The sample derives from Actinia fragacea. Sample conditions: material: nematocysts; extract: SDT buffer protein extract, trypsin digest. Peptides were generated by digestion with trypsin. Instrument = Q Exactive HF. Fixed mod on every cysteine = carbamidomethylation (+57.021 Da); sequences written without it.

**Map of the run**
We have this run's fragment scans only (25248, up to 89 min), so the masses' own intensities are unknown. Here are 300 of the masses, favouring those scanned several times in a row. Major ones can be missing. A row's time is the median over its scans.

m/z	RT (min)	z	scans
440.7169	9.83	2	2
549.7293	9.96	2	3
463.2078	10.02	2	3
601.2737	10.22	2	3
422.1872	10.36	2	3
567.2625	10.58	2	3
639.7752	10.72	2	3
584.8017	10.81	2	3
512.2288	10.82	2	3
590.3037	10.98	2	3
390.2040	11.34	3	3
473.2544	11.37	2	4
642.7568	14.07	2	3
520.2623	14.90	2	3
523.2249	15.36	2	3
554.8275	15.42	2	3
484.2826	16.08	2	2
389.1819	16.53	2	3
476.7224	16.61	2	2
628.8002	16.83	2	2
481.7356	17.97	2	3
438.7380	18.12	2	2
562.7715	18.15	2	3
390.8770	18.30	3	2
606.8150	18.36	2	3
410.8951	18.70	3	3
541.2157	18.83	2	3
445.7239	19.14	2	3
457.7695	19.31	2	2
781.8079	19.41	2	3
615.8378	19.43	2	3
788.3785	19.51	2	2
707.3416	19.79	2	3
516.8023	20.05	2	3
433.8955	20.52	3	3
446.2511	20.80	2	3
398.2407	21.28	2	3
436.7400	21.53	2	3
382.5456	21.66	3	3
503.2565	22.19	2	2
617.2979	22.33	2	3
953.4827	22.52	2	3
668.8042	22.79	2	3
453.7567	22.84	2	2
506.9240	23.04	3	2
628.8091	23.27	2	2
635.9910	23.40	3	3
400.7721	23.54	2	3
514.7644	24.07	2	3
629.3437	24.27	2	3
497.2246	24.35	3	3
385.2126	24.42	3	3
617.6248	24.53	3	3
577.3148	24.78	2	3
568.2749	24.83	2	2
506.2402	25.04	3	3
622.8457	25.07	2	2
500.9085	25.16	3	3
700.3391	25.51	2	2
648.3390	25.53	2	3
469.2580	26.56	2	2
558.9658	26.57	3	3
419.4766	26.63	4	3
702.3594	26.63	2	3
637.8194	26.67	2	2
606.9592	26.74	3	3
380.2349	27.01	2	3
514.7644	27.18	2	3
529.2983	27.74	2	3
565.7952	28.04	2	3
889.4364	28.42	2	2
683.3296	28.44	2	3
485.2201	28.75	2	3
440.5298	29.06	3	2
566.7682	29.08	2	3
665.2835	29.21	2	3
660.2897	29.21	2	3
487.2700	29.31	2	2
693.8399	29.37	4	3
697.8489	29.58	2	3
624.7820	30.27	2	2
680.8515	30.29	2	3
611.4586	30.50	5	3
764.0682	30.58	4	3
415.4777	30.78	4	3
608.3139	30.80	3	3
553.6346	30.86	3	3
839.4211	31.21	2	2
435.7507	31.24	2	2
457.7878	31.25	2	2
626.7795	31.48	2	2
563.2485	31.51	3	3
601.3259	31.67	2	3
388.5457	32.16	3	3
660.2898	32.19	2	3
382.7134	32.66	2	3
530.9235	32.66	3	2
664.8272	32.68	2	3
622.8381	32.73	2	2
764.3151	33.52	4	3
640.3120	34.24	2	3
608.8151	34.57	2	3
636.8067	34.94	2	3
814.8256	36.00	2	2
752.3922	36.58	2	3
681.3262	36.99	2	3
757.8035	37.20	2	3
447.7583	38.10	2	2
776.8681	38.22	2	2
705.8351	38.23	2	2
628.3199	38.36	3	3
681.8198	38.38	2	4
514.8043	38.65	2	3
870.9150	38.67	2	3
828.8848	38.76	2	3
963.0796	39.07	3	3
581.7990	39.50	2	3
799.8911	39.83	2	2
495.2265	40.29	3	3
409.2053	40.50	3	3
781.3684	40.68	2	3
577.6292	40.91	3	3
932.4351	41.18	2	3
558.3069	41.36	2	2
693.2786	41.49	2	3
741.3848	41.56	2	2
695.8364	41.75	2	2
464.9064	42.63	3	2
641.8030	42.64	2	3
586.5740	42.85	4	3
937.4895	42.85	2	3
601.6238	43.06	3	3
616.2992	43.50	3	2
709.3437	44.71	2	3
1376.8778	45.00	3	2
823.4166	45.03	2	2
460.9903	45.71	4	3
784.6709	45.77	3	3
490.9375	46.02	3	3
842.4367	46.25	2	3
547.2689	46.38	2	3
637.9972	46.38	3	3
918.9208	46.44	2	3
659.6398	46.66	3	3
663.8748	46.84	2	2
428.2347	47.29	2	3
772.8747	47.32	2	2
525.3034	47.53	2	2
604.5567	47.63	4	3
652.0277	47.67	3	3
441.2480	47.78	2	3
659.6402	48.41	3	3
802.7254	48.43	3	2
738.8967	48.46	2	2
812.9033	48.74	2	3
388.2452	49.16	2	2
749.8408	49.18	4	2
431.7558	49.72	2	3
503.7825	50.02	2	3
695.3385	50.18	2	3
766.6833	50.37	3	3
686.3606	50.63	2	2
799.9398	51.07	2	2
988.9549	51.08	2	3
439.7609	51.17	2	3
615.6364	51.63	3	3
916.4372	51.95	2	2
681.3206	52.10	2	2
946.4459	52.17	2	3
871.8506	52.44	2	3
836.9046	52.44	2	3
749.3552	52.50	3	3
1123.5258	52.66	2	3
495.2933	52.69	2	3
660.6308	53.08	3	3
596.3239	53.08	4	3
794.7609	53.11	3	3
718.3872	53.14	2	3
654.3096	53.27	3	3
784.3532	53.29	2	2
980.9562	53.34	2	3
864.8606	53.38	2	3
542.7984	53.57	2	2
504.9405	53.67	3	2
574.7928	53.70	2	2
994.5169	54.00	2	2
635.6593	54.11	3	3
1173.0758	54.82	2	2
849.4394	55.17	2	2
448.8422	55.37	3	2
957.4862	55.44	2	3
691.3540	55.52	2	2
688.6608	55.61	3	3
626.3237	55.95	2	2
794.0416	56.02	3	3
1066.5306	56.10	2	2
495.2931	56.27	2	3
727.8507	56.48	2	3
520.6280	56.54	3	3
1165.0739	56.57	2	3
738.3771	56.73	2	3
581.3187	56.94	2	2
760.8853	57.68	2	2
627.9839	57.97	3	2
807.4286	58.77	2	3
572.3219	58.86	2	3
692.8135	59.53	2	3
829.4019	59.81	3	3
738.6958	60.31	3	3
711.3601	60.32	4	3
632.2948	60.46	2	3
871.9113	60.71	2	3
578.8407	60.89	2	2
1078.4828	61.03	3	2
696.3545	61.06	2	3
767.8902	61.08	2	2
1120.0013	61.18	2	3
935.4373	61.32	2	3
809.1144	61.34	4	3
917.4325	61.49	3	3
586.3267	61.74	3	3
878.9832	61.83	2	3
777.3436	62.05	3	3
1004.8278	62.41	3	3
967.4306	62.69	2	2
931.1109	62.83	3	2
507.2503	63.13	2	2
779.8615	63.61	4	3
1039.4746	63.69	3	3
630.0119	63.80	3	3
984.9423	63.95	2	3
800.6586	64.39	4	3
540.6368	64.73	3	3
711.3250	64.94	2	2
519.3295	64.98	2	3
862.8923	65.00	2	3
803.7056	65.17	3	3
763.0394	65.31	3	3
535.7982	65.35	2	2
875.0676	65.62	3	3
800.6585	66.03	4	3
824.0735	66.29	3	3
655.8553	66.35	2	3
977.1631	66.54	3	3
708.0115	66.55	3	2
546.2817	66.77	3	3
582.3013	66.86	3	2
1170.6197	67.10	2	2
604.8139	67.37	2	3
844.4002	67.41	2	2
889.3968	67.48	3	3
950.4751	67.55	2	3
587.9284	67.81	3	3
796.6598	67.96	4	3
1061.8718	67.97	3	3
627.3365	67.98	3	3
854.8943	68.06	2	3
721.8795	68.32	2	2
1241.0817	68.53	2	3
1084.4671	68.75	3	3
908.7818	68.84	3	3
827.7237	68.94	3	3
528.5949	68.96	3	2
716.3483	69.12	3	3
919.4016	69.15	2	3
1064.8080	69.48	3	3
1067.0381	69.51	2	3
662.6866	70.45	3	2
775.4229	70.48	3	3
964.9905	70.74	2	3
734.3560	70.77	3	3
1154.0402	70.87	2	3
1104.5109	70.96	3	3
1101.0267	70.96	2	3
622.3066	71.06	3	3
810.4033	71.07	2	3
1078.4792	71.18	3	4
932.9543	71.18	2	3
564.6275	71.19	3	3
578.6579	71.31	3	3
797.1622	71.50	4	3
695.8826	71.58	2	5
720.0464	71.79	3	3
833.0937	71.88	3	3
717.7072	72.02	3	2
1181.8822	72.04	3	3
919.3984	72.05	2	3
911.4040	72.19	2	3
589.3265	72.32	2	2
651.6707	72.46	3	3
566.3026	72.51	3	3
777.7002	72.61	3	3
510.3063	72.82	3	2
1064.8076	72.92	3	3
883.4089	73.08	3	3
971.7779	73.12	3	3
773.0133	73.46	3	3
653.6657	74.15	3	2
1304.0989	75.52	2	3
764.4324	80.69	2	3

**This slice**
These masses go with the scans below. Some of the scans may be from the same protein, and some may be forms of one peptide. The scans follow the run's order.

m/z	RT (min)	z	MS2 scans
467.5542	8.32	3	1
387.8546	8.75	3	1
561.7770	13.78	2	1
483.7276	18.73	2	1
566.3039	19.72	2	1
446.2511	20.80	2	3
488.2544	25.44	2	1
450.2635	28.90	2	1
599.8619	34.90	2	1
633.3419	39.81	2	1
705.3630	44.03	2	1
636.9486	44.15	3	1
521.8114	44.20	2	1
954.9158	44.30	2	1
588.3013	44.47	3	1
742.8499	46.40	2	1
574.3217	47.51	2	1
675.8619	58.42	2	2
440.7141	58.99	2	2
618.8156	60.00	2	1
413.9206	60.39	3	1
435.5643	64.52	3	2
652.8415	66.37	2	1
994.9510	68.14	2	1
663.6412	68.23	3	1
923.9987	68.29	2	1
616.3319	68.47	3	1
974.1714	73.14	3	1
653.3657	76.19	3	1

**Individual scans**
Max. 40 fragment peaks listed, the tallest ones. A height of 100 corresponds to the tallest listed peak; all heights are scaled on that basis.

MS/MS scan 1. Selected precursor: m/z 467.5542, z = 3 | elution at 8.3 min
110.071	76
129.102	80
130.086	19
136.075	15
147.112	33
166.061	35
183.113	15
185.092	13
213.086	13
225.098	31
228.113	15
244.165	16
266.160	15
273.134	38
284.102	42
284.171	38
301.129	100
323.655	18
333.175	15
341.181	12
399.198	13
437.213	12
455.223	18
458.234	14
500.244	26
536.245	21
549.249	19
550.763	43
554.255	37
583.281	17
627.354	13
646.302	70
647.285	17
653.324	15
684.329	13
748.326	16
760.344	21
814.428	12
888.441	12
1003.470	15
Assignment: YHPDKNPSEGEK - almost certain
Protein: DnaJ homolog subfamily A member 1 (LOC116301136, A0A6P8IH77, Actinia tenebrosa)
Marked peaks: 110.07 (Imm-H); 129.10 (y1-H2O); 130.09 (y1-NH3); 136.08 (Imm-Y); 147.11 (y1); 185.09 (internal PS); 213.09 (internal PD); 273.13 (a2); 301.13 (b2); 323.66 (y6++); 333.18 (y3); 341.18 (internal PDK); 455.22 (internal PDKN); 549.25 (y5); 550.76 (y10++); 646.30 (y6); 760.34 (y7); 888.44 (y8); 1003.47 (y9)

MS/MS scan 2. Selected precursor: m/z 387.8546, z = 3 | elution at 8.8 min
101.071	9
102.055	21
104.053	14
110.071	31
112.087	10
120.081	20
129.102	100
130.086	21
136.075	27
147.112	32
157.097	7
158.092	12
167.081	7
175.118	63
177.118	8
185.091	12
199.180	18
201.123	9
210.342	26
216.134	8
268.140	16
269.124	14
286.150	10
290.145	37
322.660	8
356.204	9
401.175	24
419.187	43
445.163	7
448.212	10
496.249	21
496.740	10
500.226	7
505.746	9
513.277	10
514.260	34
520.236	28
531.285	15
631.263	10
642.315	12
Assignment: ERIDQTEDR - almost certain
Protein: Tropomyosin-1-like (LOC116306804, A0A6P8J419, Actinia tenebrosa)
Marked peaks: 101.07 (Imm-Q); 102.06 (a1); 112.09 (Imm-R-NH3); 158.09 (y1-NH3); 175.12 (y1); 268.14 (b2-H2O); 269.12 (b2-NH3); 286.15 (b2); 290.15 (y2); 401.18 (y3-H2O); 419.19 (y3); 496.25 (b4-H2O); 513.28 (internal RIDQ); 514.26 (b4); 520.24 (y4); 631.26 (y5-NH3); 642.32 (b5)

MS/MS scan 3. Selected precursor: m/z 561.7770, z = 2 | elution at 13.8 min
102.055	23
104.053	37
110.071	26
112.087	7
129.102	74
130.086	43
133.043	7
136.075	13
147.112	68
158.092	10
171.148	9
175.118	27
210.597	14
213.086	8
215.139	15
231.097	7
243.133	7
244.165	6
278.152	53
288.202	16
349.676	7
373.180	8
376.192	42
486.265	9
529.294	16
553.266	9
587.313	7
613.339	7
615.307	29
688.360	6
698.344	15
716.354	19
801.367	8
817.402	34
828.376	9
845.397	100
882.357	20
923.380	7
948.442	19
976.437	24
Assignment: RSEIETEMK - almost certain
Protein: Tropomyosin-1-like (LOC116306804, A0A6P8J419, Actinia tenebrosa)
Marked peaks: 102.06 (Imm-E); 104.05 (Imm-M); 112.09 (Imm-R-NH3); 129.10 (y1-H2O); 130.09 (y1-NH3); 147.11 (y1); 213.09 (internal ET-H2O); 215.14 (internal EI-CO); 231.10 (internal ET); 243.13 (internal EI); 278.15 (y2); 349.68 (b6-H2O++); 373.18 (b3); 486.27 (b4); 553.27 (precursor-NH3++); 587.31 (a5); 615.31 (b5); 688.36 (a6); 698.34 (b6-H2O); 716.35 (b6); 817.40 (a7); 828.38 (b7-NH3); 845.40 (b7); 948.44 (a8); 976.44 (b8)

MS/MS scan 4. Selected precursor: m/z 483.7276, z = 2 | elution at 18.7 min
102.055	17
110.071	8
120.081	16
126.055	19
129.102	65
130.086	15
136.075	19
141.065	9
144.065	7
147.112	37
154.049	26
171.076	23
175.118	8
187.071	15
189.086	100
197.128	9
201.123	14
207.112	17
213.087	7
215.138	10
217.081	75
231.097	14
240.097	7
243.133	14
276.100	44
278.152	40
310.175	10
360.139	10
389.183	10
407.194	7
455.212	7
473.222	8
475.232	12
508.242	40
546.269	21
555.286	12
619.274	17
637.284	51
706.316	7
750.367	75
Against scan 3, the neutral mass is about 156.10 Da lighter. Shared peaks include that scan's y1 and y2. Shifted by that mass: that scan's b3 to 217.08 (b2 here).
Assignment: SEIETEMK - almost certain
Protein: Tropomyosin-1-like (LOC116306804, A0A6P8J419, Actinia tenebrosa)
Marked peaks: 102.06 (Imm-E); 129.10 (y1-H2O); 130.09 (y1-NH3); 147.11 (y1); 189.09 (a2); 213.09 (internal ET-H2O); 215.14 (internal EI-CO); 217.08 (b2); 231.10 (internal ET); 243.13 (internal EI); 278.15 (y2); 360.14 (internal ETE); 389.18 (y3-H2O); 407.19 (y3); 473.22 (internal EIET); 508.24 (y4); 619.27 (y5-H2O); 637.28 (y5); 750.37 (y6)

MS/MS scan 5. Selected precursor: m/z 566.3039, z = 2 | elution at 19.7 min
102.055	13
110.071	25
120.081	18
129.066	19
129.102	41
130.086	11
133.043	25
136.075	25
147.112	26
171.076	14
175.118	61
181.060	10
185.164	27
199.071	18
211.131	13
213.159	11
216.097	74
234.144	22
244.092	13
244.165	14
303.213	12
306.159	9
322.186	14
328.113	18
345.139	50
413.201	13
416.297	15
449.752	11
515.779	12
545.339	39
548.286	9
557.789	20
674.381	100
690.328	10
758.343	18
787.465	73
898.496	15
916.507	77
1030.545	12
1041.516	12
Assignment: TNELEEIKR - almost certain
Protein: Tropomyosin-1-like (LOC116306804, A0A6P8J419, Actinia tenebrosa)
Marked peaks: 102.06 (Imm-E); 175.12 (y1); 199.07 (b2-NH3); 216.10 (b2); 244.09 (internal NE); 303.21 (y2); 328.11 (b3-NH3); 345.14 (b3); 416.30 (y3); 449.75 (y7-H2O++); 515.78 (y8++); 545.34 (y4); 557.79 (precursor-NH3++); 674.38 (y5); 787.47 (y6); 898.50 (y7-H2O); 916.51 (y7); 1030.55 (y8)

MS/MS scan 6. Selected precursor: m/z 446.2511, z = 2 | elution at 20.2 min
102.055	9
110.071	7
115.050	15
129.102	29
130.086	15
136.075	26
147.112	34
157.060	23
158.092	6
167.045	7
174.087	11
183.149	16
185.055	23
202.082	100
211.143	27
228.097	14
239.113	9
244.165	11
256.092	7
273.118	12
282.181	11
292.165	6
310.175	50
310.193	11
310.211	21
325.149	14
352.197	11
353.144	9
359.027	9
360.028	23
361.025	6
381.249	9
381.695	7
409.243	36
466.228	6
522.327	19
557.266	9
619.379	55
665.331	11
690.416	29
Assignment: SNAPIVYK - almost certain
Protein: Lipoxygenase homology domain-containing protein 1-like (LOC116288379, A0A6P8HEM2, Actinia tenebrosa)
Marked peaks: 129.10 (y1-H2O); 130.09 (y1-NH3); 136.08 (Imm-Y); 147.11 (y1); 174.09 (a2); 183.15 (internal PI-CO); 185.06 (b2-NH3); 202.08 (b2); 211.14 (internal PI); 256.09 (b3-NH3); 273.12 (b3); 282.18 (internal API); 292.17 (y2-H2O); 310.18 (y2); 310.19 (y5++); 310.21 (internal PIV); 353.14 (b4-NH3); 381.25 (internal APIV); 409.24 (y3); 466.23 (b5-NH3); 522.33 (y4); 619.38 (y5); 690.42 (y6)

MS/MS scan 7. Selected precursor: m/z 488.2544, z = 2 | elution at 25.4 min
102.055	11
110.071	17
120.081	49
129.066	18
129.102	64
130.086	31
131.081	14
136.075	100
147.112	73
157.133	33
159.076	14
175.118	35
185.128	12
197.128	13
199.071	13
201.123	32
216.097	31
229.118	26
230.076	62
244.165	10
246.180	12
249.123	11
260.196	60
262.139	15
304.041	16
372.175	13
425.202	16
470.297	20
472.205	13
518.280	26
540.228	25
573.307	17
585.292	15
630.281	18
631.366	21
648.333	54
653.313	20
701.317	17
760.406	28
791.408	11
Compared with scan 5, this peptide measures about 156.10 Da lighter. Recurring here: scan 5's b2. Shifted by that mass: scan 5's y2 to 147.11 (y1 here), y3 to 260.20 (y2 here), y5 to 518.28 (y4 here), y6 to 631.37 (y5 here), y7 to 760.41 (y6 here).
Assignment: TNELEEIK - almost certain
Protein: Tropomyosin-1-like (LOC116306804, A0A6P8J419, Actinia tenebrosa)
Marked peaks: 102.06 (Imm-E); 129.10 (y1-H2O); 130.09 (y1-NH3); 147.11 (y1); 199.07 (b2-NH3); 216.10 (b2); 260.20 (y2); 372.18 (internal ELE); 518.28 (y4); 631.37 (y5); 760.41 (y6)

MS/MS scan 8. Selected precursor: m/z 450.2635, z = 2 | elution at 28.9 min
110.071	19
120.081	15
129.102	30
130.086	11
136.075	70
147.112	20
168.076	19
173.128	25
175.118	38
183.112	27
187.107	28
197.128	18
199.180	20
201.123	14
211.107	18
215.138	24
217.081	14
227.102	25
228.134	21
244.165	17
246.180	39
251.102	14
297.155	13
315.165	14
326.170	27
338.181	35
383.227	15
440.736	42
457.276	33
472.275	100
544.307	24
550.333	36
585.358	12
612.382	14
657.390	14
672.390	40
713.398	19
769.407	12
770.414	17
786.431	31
Assignment: ELLSPNVK - highly likely
Protein: Ubiquitin carboxyl-terminal hydrolase (LOC116305570, A0A6P8IWA9, Actinia tenebrosa)
Marked peaks: 129.10 (y1-H2O); 130.09 (y1-NH3); 147.11 (y1); 215.14 (a2); 246.18 (y2); 457.28 (y4); 544.31 (y5); 657.39 (y6)

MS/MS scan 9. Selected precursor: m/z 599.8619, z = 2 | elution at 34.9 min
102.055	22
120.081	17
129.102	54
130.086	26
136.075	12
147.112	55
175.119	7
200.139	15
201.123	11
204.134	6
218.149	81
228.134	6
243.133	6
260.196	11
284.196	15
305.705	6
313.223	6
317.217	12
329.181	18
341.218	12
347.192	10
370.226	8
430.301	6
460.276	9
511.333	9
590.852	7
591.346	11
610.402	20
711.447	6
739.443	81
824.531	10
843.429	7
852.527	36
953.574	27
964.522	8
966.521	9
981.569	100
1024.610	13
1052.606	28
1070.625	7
Assignment: RIQLVEIEAK - almost certain
Protein: Tropomyosin-1-like (LOC116306804, A0A6P8J419, Actinia tenebrosa)
Marked peaks: 102.06 (Imm-E); 129.10 (y1-H2O); 130.09 (y1-NH3); 147.11 (y1); 200.14 (y2-H2O); 201.12 (y2-NH3); 218.15 (y2); 243.13 (internal EI); 305.71 (b5++); 329.18 (y3-H2O); 341.22 (internal QLV); 347.19 (y3); 370.23 (b6++); 460.28 (y4); 511.33 (b4); 590.85 (precursor-H2O++); 591.35 (precursor-NH3++); 610.40 (b5); 711.45 (a6); 739.44 (b6); 824.53 (a7); 852.53 (b7); 953.57 (a8); 981.57 (b8); 1024.61 (y9-H2O); 1052.61 (b9)

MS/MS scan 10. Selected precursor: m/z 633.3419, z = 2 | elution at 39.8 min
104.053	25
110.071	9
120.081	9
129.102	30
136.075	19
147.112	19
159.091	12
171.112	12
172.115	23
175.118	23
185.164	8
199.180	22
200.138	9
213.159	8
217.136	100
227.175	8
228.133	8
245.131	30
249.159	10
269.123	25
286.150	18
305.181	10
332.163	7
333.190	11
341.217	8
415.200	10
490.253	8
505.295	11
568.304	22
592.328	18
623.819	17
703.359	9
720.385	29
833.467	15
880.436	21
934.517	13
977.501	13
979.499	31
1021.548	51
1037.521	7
Assignment: MLSTIQSSLSAK - almost certain
Protein: Ubiquitin carboxyl-terminal hydrolase (LOC116305570, A0A6P8IWA9, Actinia tenebrosa)
Marked peaks: 104.05 (Imm-M); 129.10 (y1-H2O); 147.11 (y1); 200.14 (y2-H2O); 217.14 (a2); 245.13 (b2); 305.18 (y3); 332.16 (b3); 415.20 (b4-H2O); 505.30 (y5); 592.33 (y6); 703.36 (y7-NH3); 720.39 (y7); 833.47 (y8); 934.52 (y9); 1021.55 (y10)

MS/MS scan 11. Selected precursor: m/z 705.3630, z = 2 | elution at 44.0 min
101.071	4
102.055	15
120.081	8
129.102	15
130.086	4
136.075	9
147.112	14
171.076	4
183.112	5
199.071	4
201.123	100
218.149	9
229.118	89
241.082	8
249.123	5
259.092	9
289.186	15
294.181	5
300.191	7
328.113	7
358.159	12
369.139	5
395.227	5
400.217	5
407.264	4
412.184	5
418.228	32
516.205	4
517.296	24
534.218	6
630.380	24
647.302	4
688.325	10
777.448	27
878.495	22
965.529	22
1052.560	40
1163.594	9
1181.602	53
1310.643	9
Assignment: VEESSTFLVEAAK - almost certain
Protein: Vinculin (LOC116293823, A0A6P8HPZ5, Actinia tenebrosa)
Marked peaks: 102.06 (Imm-E); 120.08 (Imm-F); 129.10 (y1-H2O); 130.09 (y1-NH3); 147.11 (y1); 201.12 (a2); 218.15 (y2); 229.12 (b2); 241.08 (internal EE-H2O); 249.12 (internal TF); 259.09 (internal EE); 289.19 (y3); 358.16 (b3); 400.22 (y4-H2O); 418.23 (y4); 517.30 (y5); 630.38 (y6); 777.45 (y7); 878.50 (y8); 965.53 (y9); 1052.56 (y10); 1163.59 (y11-H2O); 1181.60 (y11); 1310.64 (y12)

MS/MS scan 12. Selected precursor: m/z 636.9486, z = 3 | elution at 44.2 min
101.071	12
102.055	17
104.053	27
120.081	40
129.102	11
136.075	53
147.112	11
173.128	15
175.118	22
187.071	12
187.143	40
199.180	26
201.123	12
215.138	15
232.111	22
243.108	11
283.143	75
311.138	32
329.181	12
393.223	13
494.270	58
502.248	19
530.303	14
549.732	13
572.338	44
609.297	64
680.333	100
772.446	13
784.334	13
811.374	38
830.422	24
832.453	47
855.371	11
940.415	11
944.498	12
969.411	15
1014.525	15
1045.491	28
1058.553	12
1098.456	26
Assignment: AGNFEHQANEMADTAFR - almost certain
Protein: Vinculin (LOC116293823, A0A6P8HPZ5, Actinia tenebrosa)
Marked peaks: 101.07 (a2); 102.06 (Imm-E); 104.05 (Imm-M); 120.08 (Imm-F); 175.12 (y1); 187.07 (internal AD); 243.11 (b3); 393.22 (y3); 494.27 (y4); 549.73 (b10++); 609.30 (y5); 680.33 (y6); 784.33 (b7); 811.37 (y7); 855.37 (b8); 940.42 (y8); 969.41 (b9); 1098.46 (b10)

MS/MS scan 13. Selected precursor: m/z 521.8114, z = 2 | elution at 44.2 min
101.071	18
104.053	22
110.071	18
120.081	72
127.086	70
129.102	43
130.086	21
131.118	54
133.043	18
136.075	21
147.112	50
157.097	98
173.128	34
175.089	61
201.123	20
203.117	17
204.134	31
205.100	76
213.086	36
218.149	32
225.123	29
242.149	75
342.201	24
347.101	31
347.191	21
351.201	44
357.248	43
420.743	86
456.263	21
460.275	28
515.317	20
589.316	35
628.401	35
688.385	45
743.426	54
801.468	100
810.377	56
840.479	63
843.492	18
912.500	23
Relative to scan 9, the neutral mass is about 156.10 Da lighter. Recurring here: that scan's y1, y2, y3 and y4.
Assignment: IQLVEIEAK - almost certain
Protein: Tropomyosin-1-like (LOC116306804, A0A6P8J419, Actinia tenebrosa)
Marked peaks: 101.07 (Imm-Q); 129.10 (y1-H2O); 130.09 (y1-NH3); 147.11 (y1); 201.12 (y2-NH3); 218.15 (y2); 225.12 (b2-NH3); 242.15 (b2); 342.20 (internal LVE); 347.19 (y3); 456.26 (y8-H2O++); 460.28 (y4); 589.32 (y5); 688.39 (y6); 801.47 (y7); 912.50 (y8-NH3)

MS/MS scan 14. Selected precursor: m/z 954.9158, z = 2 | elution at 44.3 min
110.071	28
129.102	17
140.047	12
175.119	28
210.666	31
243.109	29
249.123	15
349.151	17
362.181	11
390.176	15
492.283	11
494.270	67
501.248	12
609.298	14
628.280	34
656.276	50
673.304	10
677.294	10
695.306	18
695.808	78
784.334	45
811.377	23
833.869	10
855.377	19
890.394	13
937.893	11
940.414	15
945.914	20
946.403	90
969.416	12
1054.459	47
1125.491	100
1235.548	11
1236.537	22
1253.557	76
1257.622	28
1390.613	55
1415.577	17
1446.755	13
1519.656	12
Same neutral mass as scan 12, at another charge and at about the same time. Recurring here: scan 12's b7, b8, b9, y1, y4, y5, y7 and y8.
Assignment: AGNFEHQANEMADTAFR - almost certain
Protein: Vinculin (LOC116293823, A0A6P8HPZ5, Actinia tenebrosa)
Marked peaks: 110.07 (Imm-H); 175.12 (y1); 243.11 (b3); 362.18 (a4); 390.18 (b4); 494.27 (y4); 609.30 (y5); 628.28 (a6); 656.28 (b6); 695.81 (y12++); 784.33 (b7); 811.38 (y7); 833.87 (y14++); 855.38 (b8); 940.41 (y8); 945.91 (precursor-H2O++); 946.40 (precursor-NH3++); 969.42 (b9); 1054.46 (y9); 1125.49 (y10); 1235.55 (y11-H2O); 1236.54 (y11-NH3); 1253.56 (y11); 1390.61 (y12); 1415.58 (b13); 1519.66 (y13)

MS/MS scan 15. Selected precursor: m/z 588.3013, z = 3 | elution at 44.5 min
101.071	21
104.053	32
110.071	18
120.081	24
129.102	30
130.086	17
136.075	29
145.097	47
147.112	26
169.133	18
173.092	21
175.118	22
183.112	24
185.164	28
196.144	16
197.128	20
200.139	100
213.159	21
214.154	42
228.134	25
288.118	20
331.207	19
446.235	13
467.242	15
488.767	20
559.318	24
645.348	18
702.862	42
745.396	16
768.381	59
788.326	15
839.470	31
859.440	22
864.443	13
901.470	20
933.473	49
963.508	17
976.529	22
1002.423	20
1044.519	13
Assignment: NLMDEAIHHQGISGIK - highly likely
Protein: Vinculin (LOC116293823, A0A6P8HPZ5, Actinia tenebrosa)
Marked peaks: 101.07 (Imm-Q); 104.05 (Imm-M); 110.07 (Imm-H); 129.10 (y1-H2O); 130.09 (y1-NH3); 147.11 (y1); 200.14 (a2); 228.13 (b2); 488.77 (y9++); 645.35 (y12++); 702.86 (y13++); 768.38 (y14++); 839.47 (y8); 976.53 (y9)

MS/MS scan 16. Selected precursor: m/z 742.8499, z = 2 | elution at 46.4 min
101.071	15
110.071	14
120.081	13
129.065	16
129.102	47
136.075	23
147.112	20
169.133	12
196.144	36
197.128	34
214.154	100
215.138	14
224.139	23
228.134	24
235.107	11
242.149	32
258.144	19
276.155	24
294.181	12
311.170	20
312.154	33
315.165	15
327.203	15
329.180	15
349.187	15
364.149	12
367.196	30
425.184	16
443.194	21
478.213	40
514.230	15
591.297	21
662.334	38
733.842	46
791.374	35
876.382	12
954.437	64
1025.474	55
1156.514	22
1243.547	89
Assignment: QISMAYEALSDEK - almost certain
Protein: DnaJ homolog subfamily A member 1 (LOC116301136, A0A6P8IH77, Actinia tenebrosa)
Marked peaks: 101.07 (a1); 129.10 (y1-H2O); 136.08 (Imm-Y); 147.11 (y1); 214.15 (a2); 224.14 (b2-H2O); 235.11 (internal AY); 242.15 (b2); 258.14 (y2-H2O); 276.16 (y2); 311.17 (b3-H2O); 312.15 (b3-NH3); 329.18 (b3); 364.15 (internal AYE); 443.19 (b4-NH3); 478.21 (y4); 514.23 (b5-NH3); 591.30 (y5); 662.33 (y6); 733.84 (precursor-H2O++); 791.37 (y7); 876.38 (b8-H2O); 954.44 (y8); 1025.47 (y9); 1156.51 (y10); 1243.55 (y11)

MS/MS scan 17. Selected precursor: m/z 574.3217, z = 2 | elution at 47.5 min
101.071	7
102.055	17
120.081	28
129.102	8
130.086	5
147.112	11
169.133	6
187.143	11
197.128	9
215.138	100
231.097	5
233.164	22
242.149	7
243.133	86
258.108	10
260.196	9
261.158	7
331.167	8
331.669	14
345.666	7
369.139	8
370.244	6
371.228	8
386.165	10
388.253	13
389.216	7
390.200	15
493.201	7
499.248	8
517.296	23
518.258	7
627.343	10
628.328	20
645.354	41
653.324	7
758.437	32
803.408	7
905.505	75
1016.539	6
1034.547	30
Assignment: IEFIQEQLK - almost certain
Protein: Tropomyosin-1-like (LOC116306804, A0A6P8J419, Actinia tenebrosa)
Marked peaks: 101.07 (Imm-Q); 102.06 (Imm-E); 120.08 (Imm-F); 129.10 (y1-H2O); 130.09 (y1-NH3); 147.11 (y1); 215.14 (a2); 233.16 (internal FI-CO); 242.15 (internal IQ); 243.13 (b2); 258.11 (internal QE); 260.20 (y2); 261.16 (internal FI); 370.24 (y3-H2O); 371.23 (y3-NH3); 386.17 (internal QEQ); 388.25 (y3); 389.22 (internal FIQ); 390.20 (b3); 499.25 (internal IQEQ); 517.30 (y4); 518.26 (internal EFIQ); 627.34 (y5-H2O); 628.33 (y5-NH3); 645.35 (y5); 758.44 (y6); 905.51 (y7); 1016.54 (y8-H2O); 1034.55 (y8)

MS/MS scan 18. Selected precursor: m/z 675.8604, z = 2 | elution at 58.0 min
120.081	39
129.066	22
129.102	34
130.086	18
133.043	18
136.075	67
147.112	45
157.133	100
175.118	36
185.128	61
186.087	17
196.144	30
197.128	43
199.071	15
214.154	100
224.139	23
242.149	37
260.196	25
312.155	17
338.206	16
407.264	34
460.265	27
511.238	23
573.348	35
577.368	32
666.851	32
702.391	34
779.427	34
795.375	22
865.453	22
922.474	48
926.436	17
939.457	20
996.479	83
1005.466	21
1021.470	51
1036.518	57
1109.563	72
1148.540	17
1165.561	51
Assignment: QILGCSDGIFLK - almost certain
Protein: Cytochrome P450 3A24-like (LOC116298736, A0A6P8I5D2, Actinia tenebrosa)
Marked peaks: 120.08 (Imm-F); 129.10 (y1-H2O); 130.09 (y1-NH3); 133.04 (Imm-C(cam)); 147.11 (y1); 214.15 (a2); 224.14 (b2-H2O); 242.15 (b2); 260.20 (y2); 338.21 (b3-NH3); 407.26 (y3); 577.37 (y5); 666.85 (precursor-H2O++); 779.43 (y7); 926.44 (b9-H2O); 939.46 (y8); 996.48 (y9); 1109.56 (y10)

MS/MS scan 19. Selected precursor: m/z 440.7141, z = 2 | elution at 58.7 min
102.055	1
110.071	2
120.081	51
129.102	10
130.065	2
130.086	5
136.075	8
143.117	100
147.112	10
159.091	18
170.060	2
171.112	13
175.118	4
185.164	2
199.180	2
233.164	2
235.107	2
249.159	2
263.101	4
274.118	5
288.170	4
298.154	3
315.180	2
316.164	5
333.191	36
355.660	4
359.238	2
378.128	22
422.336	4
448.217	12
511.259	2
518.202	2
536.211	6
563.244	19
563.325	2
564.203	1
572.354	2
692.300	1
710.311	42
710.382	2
Assignment: GLFDDWK - almost certain
Protein: Lipoxygenase homology domain-containing protein 1-like (LOC116288379, A0A6P8HEM2, Actinia tenebrosa)
Marked peaks: 120.08 (Imm-F); 129.10 (y1-H2O); 130.09 (y1-NH3); 143.12 (a2); 147.11 (y1); 159.09 (Imm-W); 171.11 (b2); 235.11 (internal FD-CO); 263.10 (internal FD); 315.18 (y2-H2O); 316.16 (y2-NH3); 333.19 (y2); 355.66 (y5++); 378.13 (internal FDD); 448.22 (y3); 563.24 (y4); 564.20 (internal FDDW); 692.30 (y5-H2O); 710.31 (y5)

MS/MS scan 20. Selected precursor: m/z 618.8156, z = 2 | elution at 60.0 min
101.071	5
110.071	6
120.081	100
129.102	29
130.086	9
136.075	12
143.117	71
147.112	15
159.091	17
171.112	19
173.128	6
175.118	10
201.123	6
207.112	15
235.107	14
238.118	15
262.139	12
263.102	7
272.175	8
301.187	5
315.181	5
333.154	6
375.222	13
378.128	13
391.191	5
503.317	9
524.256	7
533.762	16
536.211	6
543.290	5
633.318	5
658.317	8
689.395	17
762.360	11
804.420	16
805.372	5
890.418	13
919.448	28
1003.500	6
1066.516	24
Against scan 19, the neutral mass is about 356.20 Da heavier. The peaks in common include that scan's b2 and y1. Moved by the same mass, divided by the ion's charge: scan 19's y2 to 689.40 (y5 here), y3 to 804.42 (y6 here), y4 to 919.45 (y7 here), y5 to 1066.52 (y8 here), y5++ to 533.76 (y8++ here).
Assignment: GLFDDWKLDK - almost certain
Protein: Lipoxygenase homology domain-containing protein 1-like (LOC116288379, A0A6P8HEM2, Actinia tenebrosa)
Marked peaks: 120.08 (Imm-F); 129.10 (y1-H2O); 130.09 (y1-NH3); 143.12 (a2); 147.11 (y1); 159.09 (Imm-W); 171.11 (b2); 235.11 (internal FD-CO); 262.14 (y2); 263.10 (internal FD); 315.18 (internal WK); 375.22 (y3); 378.13 (internal FDD); 503.32 (y4); 533.76 (y8++); 543.29 (internal DWKL); 689.40 (y5); 804.42 (y6); 919.45 (y7); 1066.52 (y8)

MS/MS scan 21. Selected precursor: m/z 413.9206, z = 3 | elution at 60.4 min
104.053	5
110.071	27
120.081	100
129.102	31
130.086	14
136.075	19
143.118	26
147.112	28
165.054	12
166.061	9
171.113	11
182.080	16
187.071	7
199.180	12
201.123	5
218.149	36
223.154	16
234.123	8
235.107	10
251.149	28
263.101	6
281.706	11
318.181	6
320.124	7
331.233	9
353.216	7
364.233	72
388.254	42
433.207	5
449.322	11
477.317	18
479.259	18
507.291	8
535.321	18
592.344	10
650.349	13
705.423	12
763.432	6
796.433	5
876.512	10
Assignment: LIHIIDFGLAK - almost certain
Protein: non-specific serine/threonine protein kinase (LOC116305134, A0A6P8IYB9, Actinia tenebrosa)
Marked peaks: 110.07 (Imm-H); 120.08 (Imm-F); 129.10 (y1-H2O); 130.09 (y1-NH3); 143.12 (internal GL-CO); 147.11 (y1); 171.11 (internal GL); 199.18 (a2); 201.12 (y2-NH3); 218.15 (y2); 223.15 (internal IH-CO); 235.11 (internal DF-CO); 251.15 (internal IH); 263.10 (internal DF); 318.18 (internal FGL); 320.12 (internal DFG); 331.23 (y3); 353.22 (b6++); 364.23 (b3); 388.25 (y4); 433.21 (internal IDFG); 449.32 (a4); 477.32 (b4); 479.26 (internal HIID); 507.29 (y9++); 535.32 (y5); 650.35 (y6); 705.42 (b6); 763.43 (y7); 876.51 (y8)

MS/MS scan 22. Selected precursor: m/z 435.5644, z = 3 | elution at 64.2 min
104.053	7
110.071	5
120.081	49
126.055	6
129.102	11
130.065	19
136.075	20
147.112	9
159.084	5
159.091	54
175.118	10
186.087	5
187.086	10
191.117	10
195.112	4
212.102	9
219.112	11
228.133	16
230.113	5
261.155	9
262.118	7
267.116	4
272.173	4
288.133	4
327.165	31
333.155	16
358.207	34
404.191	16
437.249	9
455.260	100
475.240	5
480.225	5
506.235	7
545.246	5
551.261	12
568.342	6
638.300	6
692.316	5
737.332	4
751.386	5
Assignment: FAFNAWIPPNK - almost certain
Protein: Lipoxygenase homology domain-containing protein 1-like (LOC116288379, A0A6P8HEM2, Actinia tenebrosa)
Marked peaks: 120.08 (Imm-F); 129.10 (y1-H2O); 147.11 (y1); 159.09 (Imm-W); 186.09 (internal NA); 191.12 (a2); 195.11 (internal PP); 212.10 (internal PN); 219.11 (b2); 228.13 (y4++); 261.16 (y2); 262.12 (internal FN); 333.16 (internal AFN); 358.21 (y3); 404.19 (internal AFNA); 437.25 (y4-H2O); 455.26 (y4); 480.23 (b4); 551.26 (b5); 568.34 (y5); 737.33 (b6)

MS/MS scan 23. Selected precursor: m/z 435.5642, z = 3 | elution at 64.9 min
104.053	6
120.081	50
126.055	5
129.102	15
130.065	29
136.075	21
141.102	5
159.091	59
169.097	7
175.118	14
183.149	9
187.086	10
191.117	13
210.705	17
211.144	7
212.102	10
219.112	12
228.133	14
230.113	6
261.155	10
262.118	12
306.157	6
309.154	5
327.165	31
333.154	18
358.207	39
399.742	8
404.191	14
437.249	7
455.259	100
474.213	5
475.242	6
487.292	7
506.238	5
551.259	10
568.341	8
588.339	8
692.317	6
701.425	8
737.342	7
The same precursor as scan 22. The peaks in common include that scan's b2, b5, b6, y2, y3, y4, y4++ and y5.
Assignment: FAFNAWIPPNK - almost certain
Protein: Lipoxygenase homology domain-containing protein 1-like (LOC116288379, A0A6P8HEM2, Actinia tenebrosa)
Marked peaks: 120.08 (Imm-F); 129.10 (y1-H2O); 159.09 (Imm-W); 183.15 (internal IP-CO); 191.12 (a2); 211.14 (internal IP); 212.10 (internal PN); 219.11 (b2); 228.13 (y4++); 261.16 (y2); 262.12 (internal FN); 309.15 (internal PPN); 333.15 (internal AFN); 358.21 (y3); 404.19 (internal AFNA); 437.25 (y4-H2O); 455.26 (y4); 551.26 (b5); 568.34 (y5); 737.34 (b6)

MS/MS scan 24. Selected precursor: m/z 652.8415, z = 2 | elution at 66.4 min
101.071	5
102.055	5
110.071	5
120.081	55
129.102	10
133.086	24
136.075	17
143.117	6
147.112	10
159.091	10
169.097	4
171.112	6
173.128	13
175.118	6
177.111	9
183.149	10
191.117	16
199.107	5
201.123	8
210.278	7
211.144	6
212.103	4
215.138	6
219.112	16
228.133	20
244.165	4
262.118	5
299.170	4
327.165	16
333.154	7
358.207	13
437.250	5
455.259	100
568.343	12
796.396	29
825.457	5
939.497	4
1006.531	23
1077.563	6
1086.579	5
The same neutral mass as scan 23, in a different charge state. Recurring here: scan 23's b2, y3, y4 and y5.
Assignment: FAFNAWIPPNK - almost certain
Protein: Lipoxygenase homology domain-containing protein 1-like (LOC116288379, A0A6P8HEM2, Actinia tenebrosa)
Marked peaks: 120.08 (Imm-F); 129.10 (y1-H2O); 147.11 (y1); 159.09 (Imm-W); 183.15 (internal IP-CO); 191.12 (a2); 211.14 (internal IP); 212.10 (internal PN); 219.11 (b2); 262.12 (internal FN); 333.15 (internal AFN); 358.21 (y3); 437.25 (y4-H2O); 455.26 (y4); 568.34 (y5); 825.46 (y7); 939.50 (y8)

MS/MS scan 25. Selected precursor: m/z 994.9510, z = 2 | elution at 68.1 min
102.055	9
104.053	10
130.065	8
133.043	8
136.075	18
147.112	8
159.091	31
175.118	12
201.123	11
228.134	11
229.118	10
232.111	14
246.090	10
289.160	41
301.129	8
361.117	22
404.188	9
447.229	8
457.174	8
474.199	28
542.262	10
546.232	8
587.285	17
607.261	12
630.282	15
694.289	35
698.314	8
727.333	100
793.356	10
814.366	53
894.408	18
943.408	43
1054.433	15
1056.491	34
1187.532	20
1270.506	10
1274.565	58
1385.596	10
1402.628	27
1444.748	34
Assignment: IDMNLQSMLESPPEDNR - highly likely
Protein: Vinculin (LOC116293823, A0A6P8HPZ5, Actinia tenebrosa)
Marked peaks: 102.06 (Imm-E); 104.05 (Imm-M); 175.12 (y1); 201.12 (a2); 228.13 (internal NL); 229.12 (b2); 246.09 (internal MN); 289.16 (y2); 361.12 (internal DMN); 404.19 (y3); 457.17 (b4-NH3); 474.20 (b4); 587.29 (b5); 630.28 (y5); 698.31 (b6-NH3); 727.33 (y6); 814.37 (y7); 943.41 (y8); 1056.49 (y9); 1187.53 (y10); 1274.57 (y11); 1385.60 (y12-NH3); 1402.63 (y12)

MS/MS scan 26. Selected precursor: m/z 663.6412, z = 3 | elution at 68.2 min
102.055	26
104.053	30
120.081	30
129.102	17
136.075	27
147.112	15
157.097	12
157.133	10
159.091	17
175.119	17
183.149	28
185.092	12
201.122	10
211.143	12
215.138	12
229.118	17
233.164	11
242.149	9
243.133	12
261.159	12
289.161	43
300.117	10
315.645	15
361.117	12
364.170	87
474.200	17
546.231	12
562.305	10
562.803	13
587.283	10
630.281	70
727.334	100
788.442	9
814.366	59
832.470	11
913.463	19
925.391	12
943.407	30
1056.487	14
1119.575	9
The same neutral mass as scan 25, at another charge and at about the same time. Shared peaks include scan 25's b5, y1, y2, y5, y6, y7, y8 and y9.
Assignment: IDMNLQSMLESPPEDNR - almost certain
Protein: Vinculin (LOC116293823, A0A6P8HPZ5, Actinia tenebrosa)
Marked peaks: 102.06 (Imm-E); 104.05 (Imm-M); 157.10 (internal SP-CO); 175.12 (y1); 185.09 (internal SP); 201.12 (a2); 215.14 (internal LE-CO); 229.12 (b2); 242.15 (internal LQ); 243.13 (internal LE); 289.16 (y2); 315.65 (y5++); 361.12 (internal DMN); 364.17 (y6++); 474.20 (b4); 587.28 (b5); 630.28 (y5); 727.33 (y6); 814.37 (y7); 925.39 (y8-H2O); 943.41 (y8); 1056.49 (y9)

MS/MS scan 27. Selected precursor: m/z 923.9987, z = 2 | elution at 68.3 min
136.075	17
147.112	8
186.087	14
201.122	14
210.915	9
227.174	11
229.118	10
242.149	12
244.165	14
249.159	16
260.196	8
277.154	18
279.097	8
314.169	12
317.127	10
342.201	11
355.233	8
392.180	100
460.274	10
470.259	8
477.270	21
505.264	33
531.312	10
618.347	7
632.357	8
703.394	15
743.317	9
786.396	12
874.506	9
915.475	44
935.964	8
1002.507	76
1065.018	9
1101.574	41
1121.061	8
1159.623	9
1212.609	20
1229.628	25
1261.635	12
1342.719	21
Assignment: LYDILQVSPDATAAEIK - highly likely
Protein: DnaJ homolog subfamily A member 1 (LOC116301136, A0A6P8IH77, Actinia tenebrosa)
Marked peaks: 136.08 (Imm-Y); 147.11 (y1); 201.12 (internal DI-CO); 227.17 (internal IL); 229.12 (internal DI); 242.15 (internal LQ); 249.16 (a2); 260.20 (y2); 277.15 (b2); 279.10 (internal YD); 314.17 (internal AEI); 342.20 (internal DIL); 355.23 (internal ILQ); 392.18 (b3); 460.27 (y4); 470.26 (internal DILQ); 477.27 (a4); 505.26 (b4); 531.31 (y5); 618.35 (b5); 632.36 (y6); 703.39 (y7); 915.48 (y9); 1002.51 (y10); 1101.57 (y11); 1212.61 (y12-NH3); 1229.63 (y12); 1342.72 (y13)

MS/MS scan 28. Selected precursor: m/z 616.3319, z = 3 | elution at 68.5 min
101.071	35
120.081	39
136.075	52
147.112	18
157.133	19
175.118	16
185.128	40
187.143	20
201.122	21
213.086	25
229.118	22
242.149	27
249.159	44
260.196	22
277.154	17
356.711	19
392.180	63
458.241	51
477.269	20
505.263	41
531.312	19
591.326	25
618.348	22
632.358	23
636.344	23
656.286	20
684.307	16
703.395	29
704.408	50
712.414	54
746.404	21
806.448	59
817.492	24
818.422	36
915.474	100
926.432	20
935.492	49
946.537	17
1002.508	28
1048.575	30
The same neutral mass as scan 27, in a different charge state and at about the same time. Recurring here: scan 27's b5, y1, y2, y5, y6, y7, y9 and y10.
Assignment: LYDILQVSPDATAAEIK - almost certain
Protein: DnaJ homolog subfamily A member 1 (LOC116301136, A0A6P8IH77, Actinia tenebrosa)
Marked peaks: 101.07 (Imm-Q); 136.08 (Imm-Y); 147.11 (y1); 201.12 (internal DI-CO); 213.09 (internal PD); 229.12 (internal DI); 242.15 (internal LQ); 249.16 (a2); 260.20 (y2); 277.15 (b2); 392.18 (b3); 458.24 (y9++); 477.27 (a4); 505.26 (b4); 531.31 (y5); 618.35 (b5); 632.36 (y6); 703.40 (y7); 746.40 (b6); 818.42 (y8); 915.47 (y9); 1002.51 (y10)
Likely co-fragmented peptide: IALEGLVQSFR, 2+, precursor 616.85. Ions: 175.12 (y1); 185.13 (b2); 636.34 (y5); 806.45 (y7); 935.49 (y8); 1048.58 (y9)

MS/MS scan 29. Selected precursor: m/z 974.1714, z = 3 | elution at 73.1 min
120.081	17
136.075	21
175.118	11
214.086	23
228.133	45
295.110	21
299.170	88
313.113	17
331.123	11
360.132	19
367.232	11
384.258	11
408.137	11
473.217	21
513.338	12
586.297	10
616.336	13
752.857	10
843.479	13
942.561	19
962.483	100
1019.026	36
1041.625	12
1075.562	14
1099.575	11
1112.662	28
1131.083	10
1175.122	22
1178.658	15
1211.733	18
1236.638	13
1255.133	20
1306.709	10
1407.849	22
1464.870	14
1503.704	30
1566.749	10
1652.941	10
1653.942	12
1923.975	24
Assignment: LNAICAQIIPFLSQDHQQQVAAAVER - almost certain
Protein: Transducin-like enhancer protein 1 isoform X1 (LOC116290564, A0A6P8HCW6, Actinia tenebrosa)
Marked peaks: 120.08 (Imm-F); 175.12 (y1); 228.13 (b2); 299.17 (b3); 313.11 (internal SQD-H2O); 331.12 (internal SQD); 360.13 (internal CAQ); 473.22 (internal ICAQ); 616.34 (y6); 843.48 (y8); 962.48 (y17++); 1019.03 (y18++); 1075.56 (y19++); 1099.58 (y10); 1131.08 (y20-NH3++); 1175.12 (y21++); 1236.64 (y11); 1255.13 (y22++); 1566.75 (y14); 1923.98 (y17)
Likely co-fragmented peptide: FM[Oxidation]STGPVVAVVLEGQGVIK, 2+, precursor 974.04. Ions: 295.11 (b2); 942.56 (y9); 1041.63 (y10); 1112.66 (y11); 1211.73 (y12); 1407.85 (y14); 1464.87 (y15); 1652.94 (y17)

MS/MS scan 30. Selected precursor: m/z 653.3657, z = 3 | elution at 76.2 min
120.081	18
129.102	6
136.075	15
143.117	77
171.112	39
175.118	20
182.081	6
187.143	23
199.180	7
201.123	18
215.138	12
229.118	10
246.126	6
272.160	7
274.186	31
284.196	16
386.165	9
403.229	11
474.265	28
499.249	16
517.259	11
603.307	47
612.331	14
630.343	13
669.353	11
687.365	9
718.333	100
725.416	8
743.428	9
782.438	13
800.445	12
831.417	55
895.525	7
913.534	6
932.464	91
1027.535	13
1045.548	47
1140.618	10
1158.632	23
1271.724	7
Assignment: GILSGTSALLLTLDEAEVR - almost certain
Protein: Vinculin (LOC116293823, A0A6P8HPZ5, Actinia tenebrosa)
Marked peaks: 143.12 (a2); 171.11 (b2); 175.12 (y1); 187.14 (internal LT-CO); 201.12 (internal LS); 215.14 (internal LT); 229.12 (internal LD); 272.16 (internal SAL); 274.19 (y2); 284.20 (b3); 403.23 (y3); 474.27 (y4); 603.31 (y5); 669.35 (b8-H2O); 687.37 (b8); 718.33 (y6); 782.44 (b9-H2O); 800.45 (b9); 831.42 (y7); 895.53 (b10-H2O); 913.53 (b10); 932.46 (y8); 1027.54 (y9-H2O); 1045.55 (y9); 1140.62 (y10-H2O); 1158.63 (y10); 1271.72 (y11)

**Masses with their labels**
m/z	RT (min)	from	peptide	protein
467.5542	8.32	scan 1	YHPDKNPSEGEK	DnaJ homolog subfamily A member 1 (A0A6P8IH77)
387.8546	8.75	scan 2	ERIDQTEDR	Tropomyosin-1-like (A0A6P8J419)
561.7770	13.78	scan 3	RSEIETEMK	Tropomyosin-1-like (A0A6P8J419)
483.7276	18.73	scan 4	SEIETEMK	Tropomyosin-1-like (A0A6P8J419)
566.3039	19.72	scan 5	TNELEEIKR	Tropomyosin-1-like (A0A6P8J419)
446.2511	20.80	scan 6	SNAPIVYK	Lipoxygenase homology domain-containing protein 1-like (A0A6P8HEM2)
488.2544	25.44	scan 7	TNELEEIK	Tropomyosin-1-like (A0A6P8J419)
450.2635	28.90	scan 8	ELLSPNVK	Ubiquitin carboxyl-terminal hydrolase (A0A6P8IWA9)
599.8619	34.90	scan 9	RIQLVEIEAK	Tropomyosin-1-like (A0A6P8J419)
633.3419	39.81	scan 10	MLSTIQSSLSAK	Ubiquitin carboxyl-terminal hydrolase (A0A6P8IWA9)
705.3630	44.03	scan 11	VEESSTFLVEAAK	Vinculin (A0A6P8HPZ5)
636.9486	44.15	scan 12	AGNFEHQANEMADTAFR	Vinculin (A0A6P8HPZ5)
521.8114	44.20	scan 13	IQLVEIEAK	Tropomyosin-1-like (A0A6P8J419)
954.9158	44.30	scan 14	AGNFEHQANEMADTAFR	Vinculin (A0A6P8HPZ5)
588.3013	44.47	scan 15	NLMDEAIHHQGISGIK	Vinculin (A0A6P8HPZ5)
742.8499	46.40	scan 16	QISMAYEALSDEK	DnaJ homolog subfamily A member 1 (A0A6P8IH77)
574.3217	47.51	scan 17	IEFIQEQLK	Tropomyosin-1-like (A0A6P8J419)
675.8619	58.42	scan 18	QILGCSDGIFLK	Cytochrome P450 3A24-like (A0A6P8I5D2)
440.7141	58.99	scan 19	GLFDDWK	Lipoxygenase homology domain-containing protein 1-like (A0A6P8HEM2)
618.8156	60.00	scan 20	GLFDDWKLDK	Lipoxygenase homology domain-containing protein 1-like (A0A6P8HEM2)
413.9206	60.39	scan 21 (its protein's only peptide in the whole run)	LIHIIDFGLAK	non-specific serine/threonine protein kinase (A0A6P8IYB9) (rests on one peptide)
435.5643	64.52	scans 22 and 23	FAFNAWIPPNK	Lipoxygenase homology domain-containing protein 1-like (A0A6P8HEM2)
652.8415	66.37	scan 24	FAFNAWIPPNK	Lipoxygenase homology domain-containing protein 1-like (A0A6P8HEM2)
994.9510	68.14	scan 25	IDMNLQSMLESPPEDNR	Vinculin (A0A6P8HPZ5)
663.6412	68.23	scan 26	IDMNLQSMLESPPEDNR	Vinculin (A0A6P8HPZ5)
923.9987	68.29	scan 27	LYDILQVSPDATAAEIK	DnaJ homolog subfamily A member 1 (A0A6P8IH77)
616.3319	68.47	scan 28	LYDILQVSPDATAAEIK	DnaJ homolog subfamily A member 1 (A0A6P8IH77)
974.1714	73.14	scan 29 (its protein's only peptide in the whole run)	LNAICAQIIPFLSQDHQQQVAAAVER	Transducin-like enhancer protein 1 isoform X1 (A0A6P8HCW6) (rests on one peptide)
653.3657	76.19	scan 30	GILSGTSALLLTLDEAEVR	Vinculin (A0A6P8HPZ5)

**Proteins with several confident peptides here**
- Scans 1, 16, 27 and 28: 3 peptides of DnaJ homolog subfamily A member 1 (LOC116301136, A0A6P8IH77, Actinia tenebrosa). These scans cover residues 7-23, 33-44 and 47-59 of its 358 residues.
- Scans 2, 3, 4, 5, 7, 9, 13 and 17: 8 peptides of Tropomyosin-1-like (LOC116306804, A0A6P8J419, Actinia tenebrosa). These scans cover residues 19-27, 55-64, 74-82, 189-197 and 231-239 of its 252 residues.
- Scans 6, 19, 20, 22, 23 and 24: 4 peptides of Lipoxygenase homology domain-containing protein 1-like (LOC116288379, A0A6P8HEM2, Actinia tenebrosa). These scans cover residues 102-111 and 116-134 of its 142 residues.
- Scans 8 and 10: 2 peptides of Ubiquitin carboxyl-terminal hydrolase (LOC116305570, A0A6P8IWA9, Actinia tenebrosa). These scans cover residues 478-489 and 690-697 of its 773 residues.
- Scans 11, 12, 14, 15, 25, 26 and 30: 5 peptides of Vinculin (LOC116293823, A0A6P8HPZ5, Actinia tenebrosa). These scans cover residues 80-92, 113-131, 361-376, 519-535 and 786-802 of its 970 residues.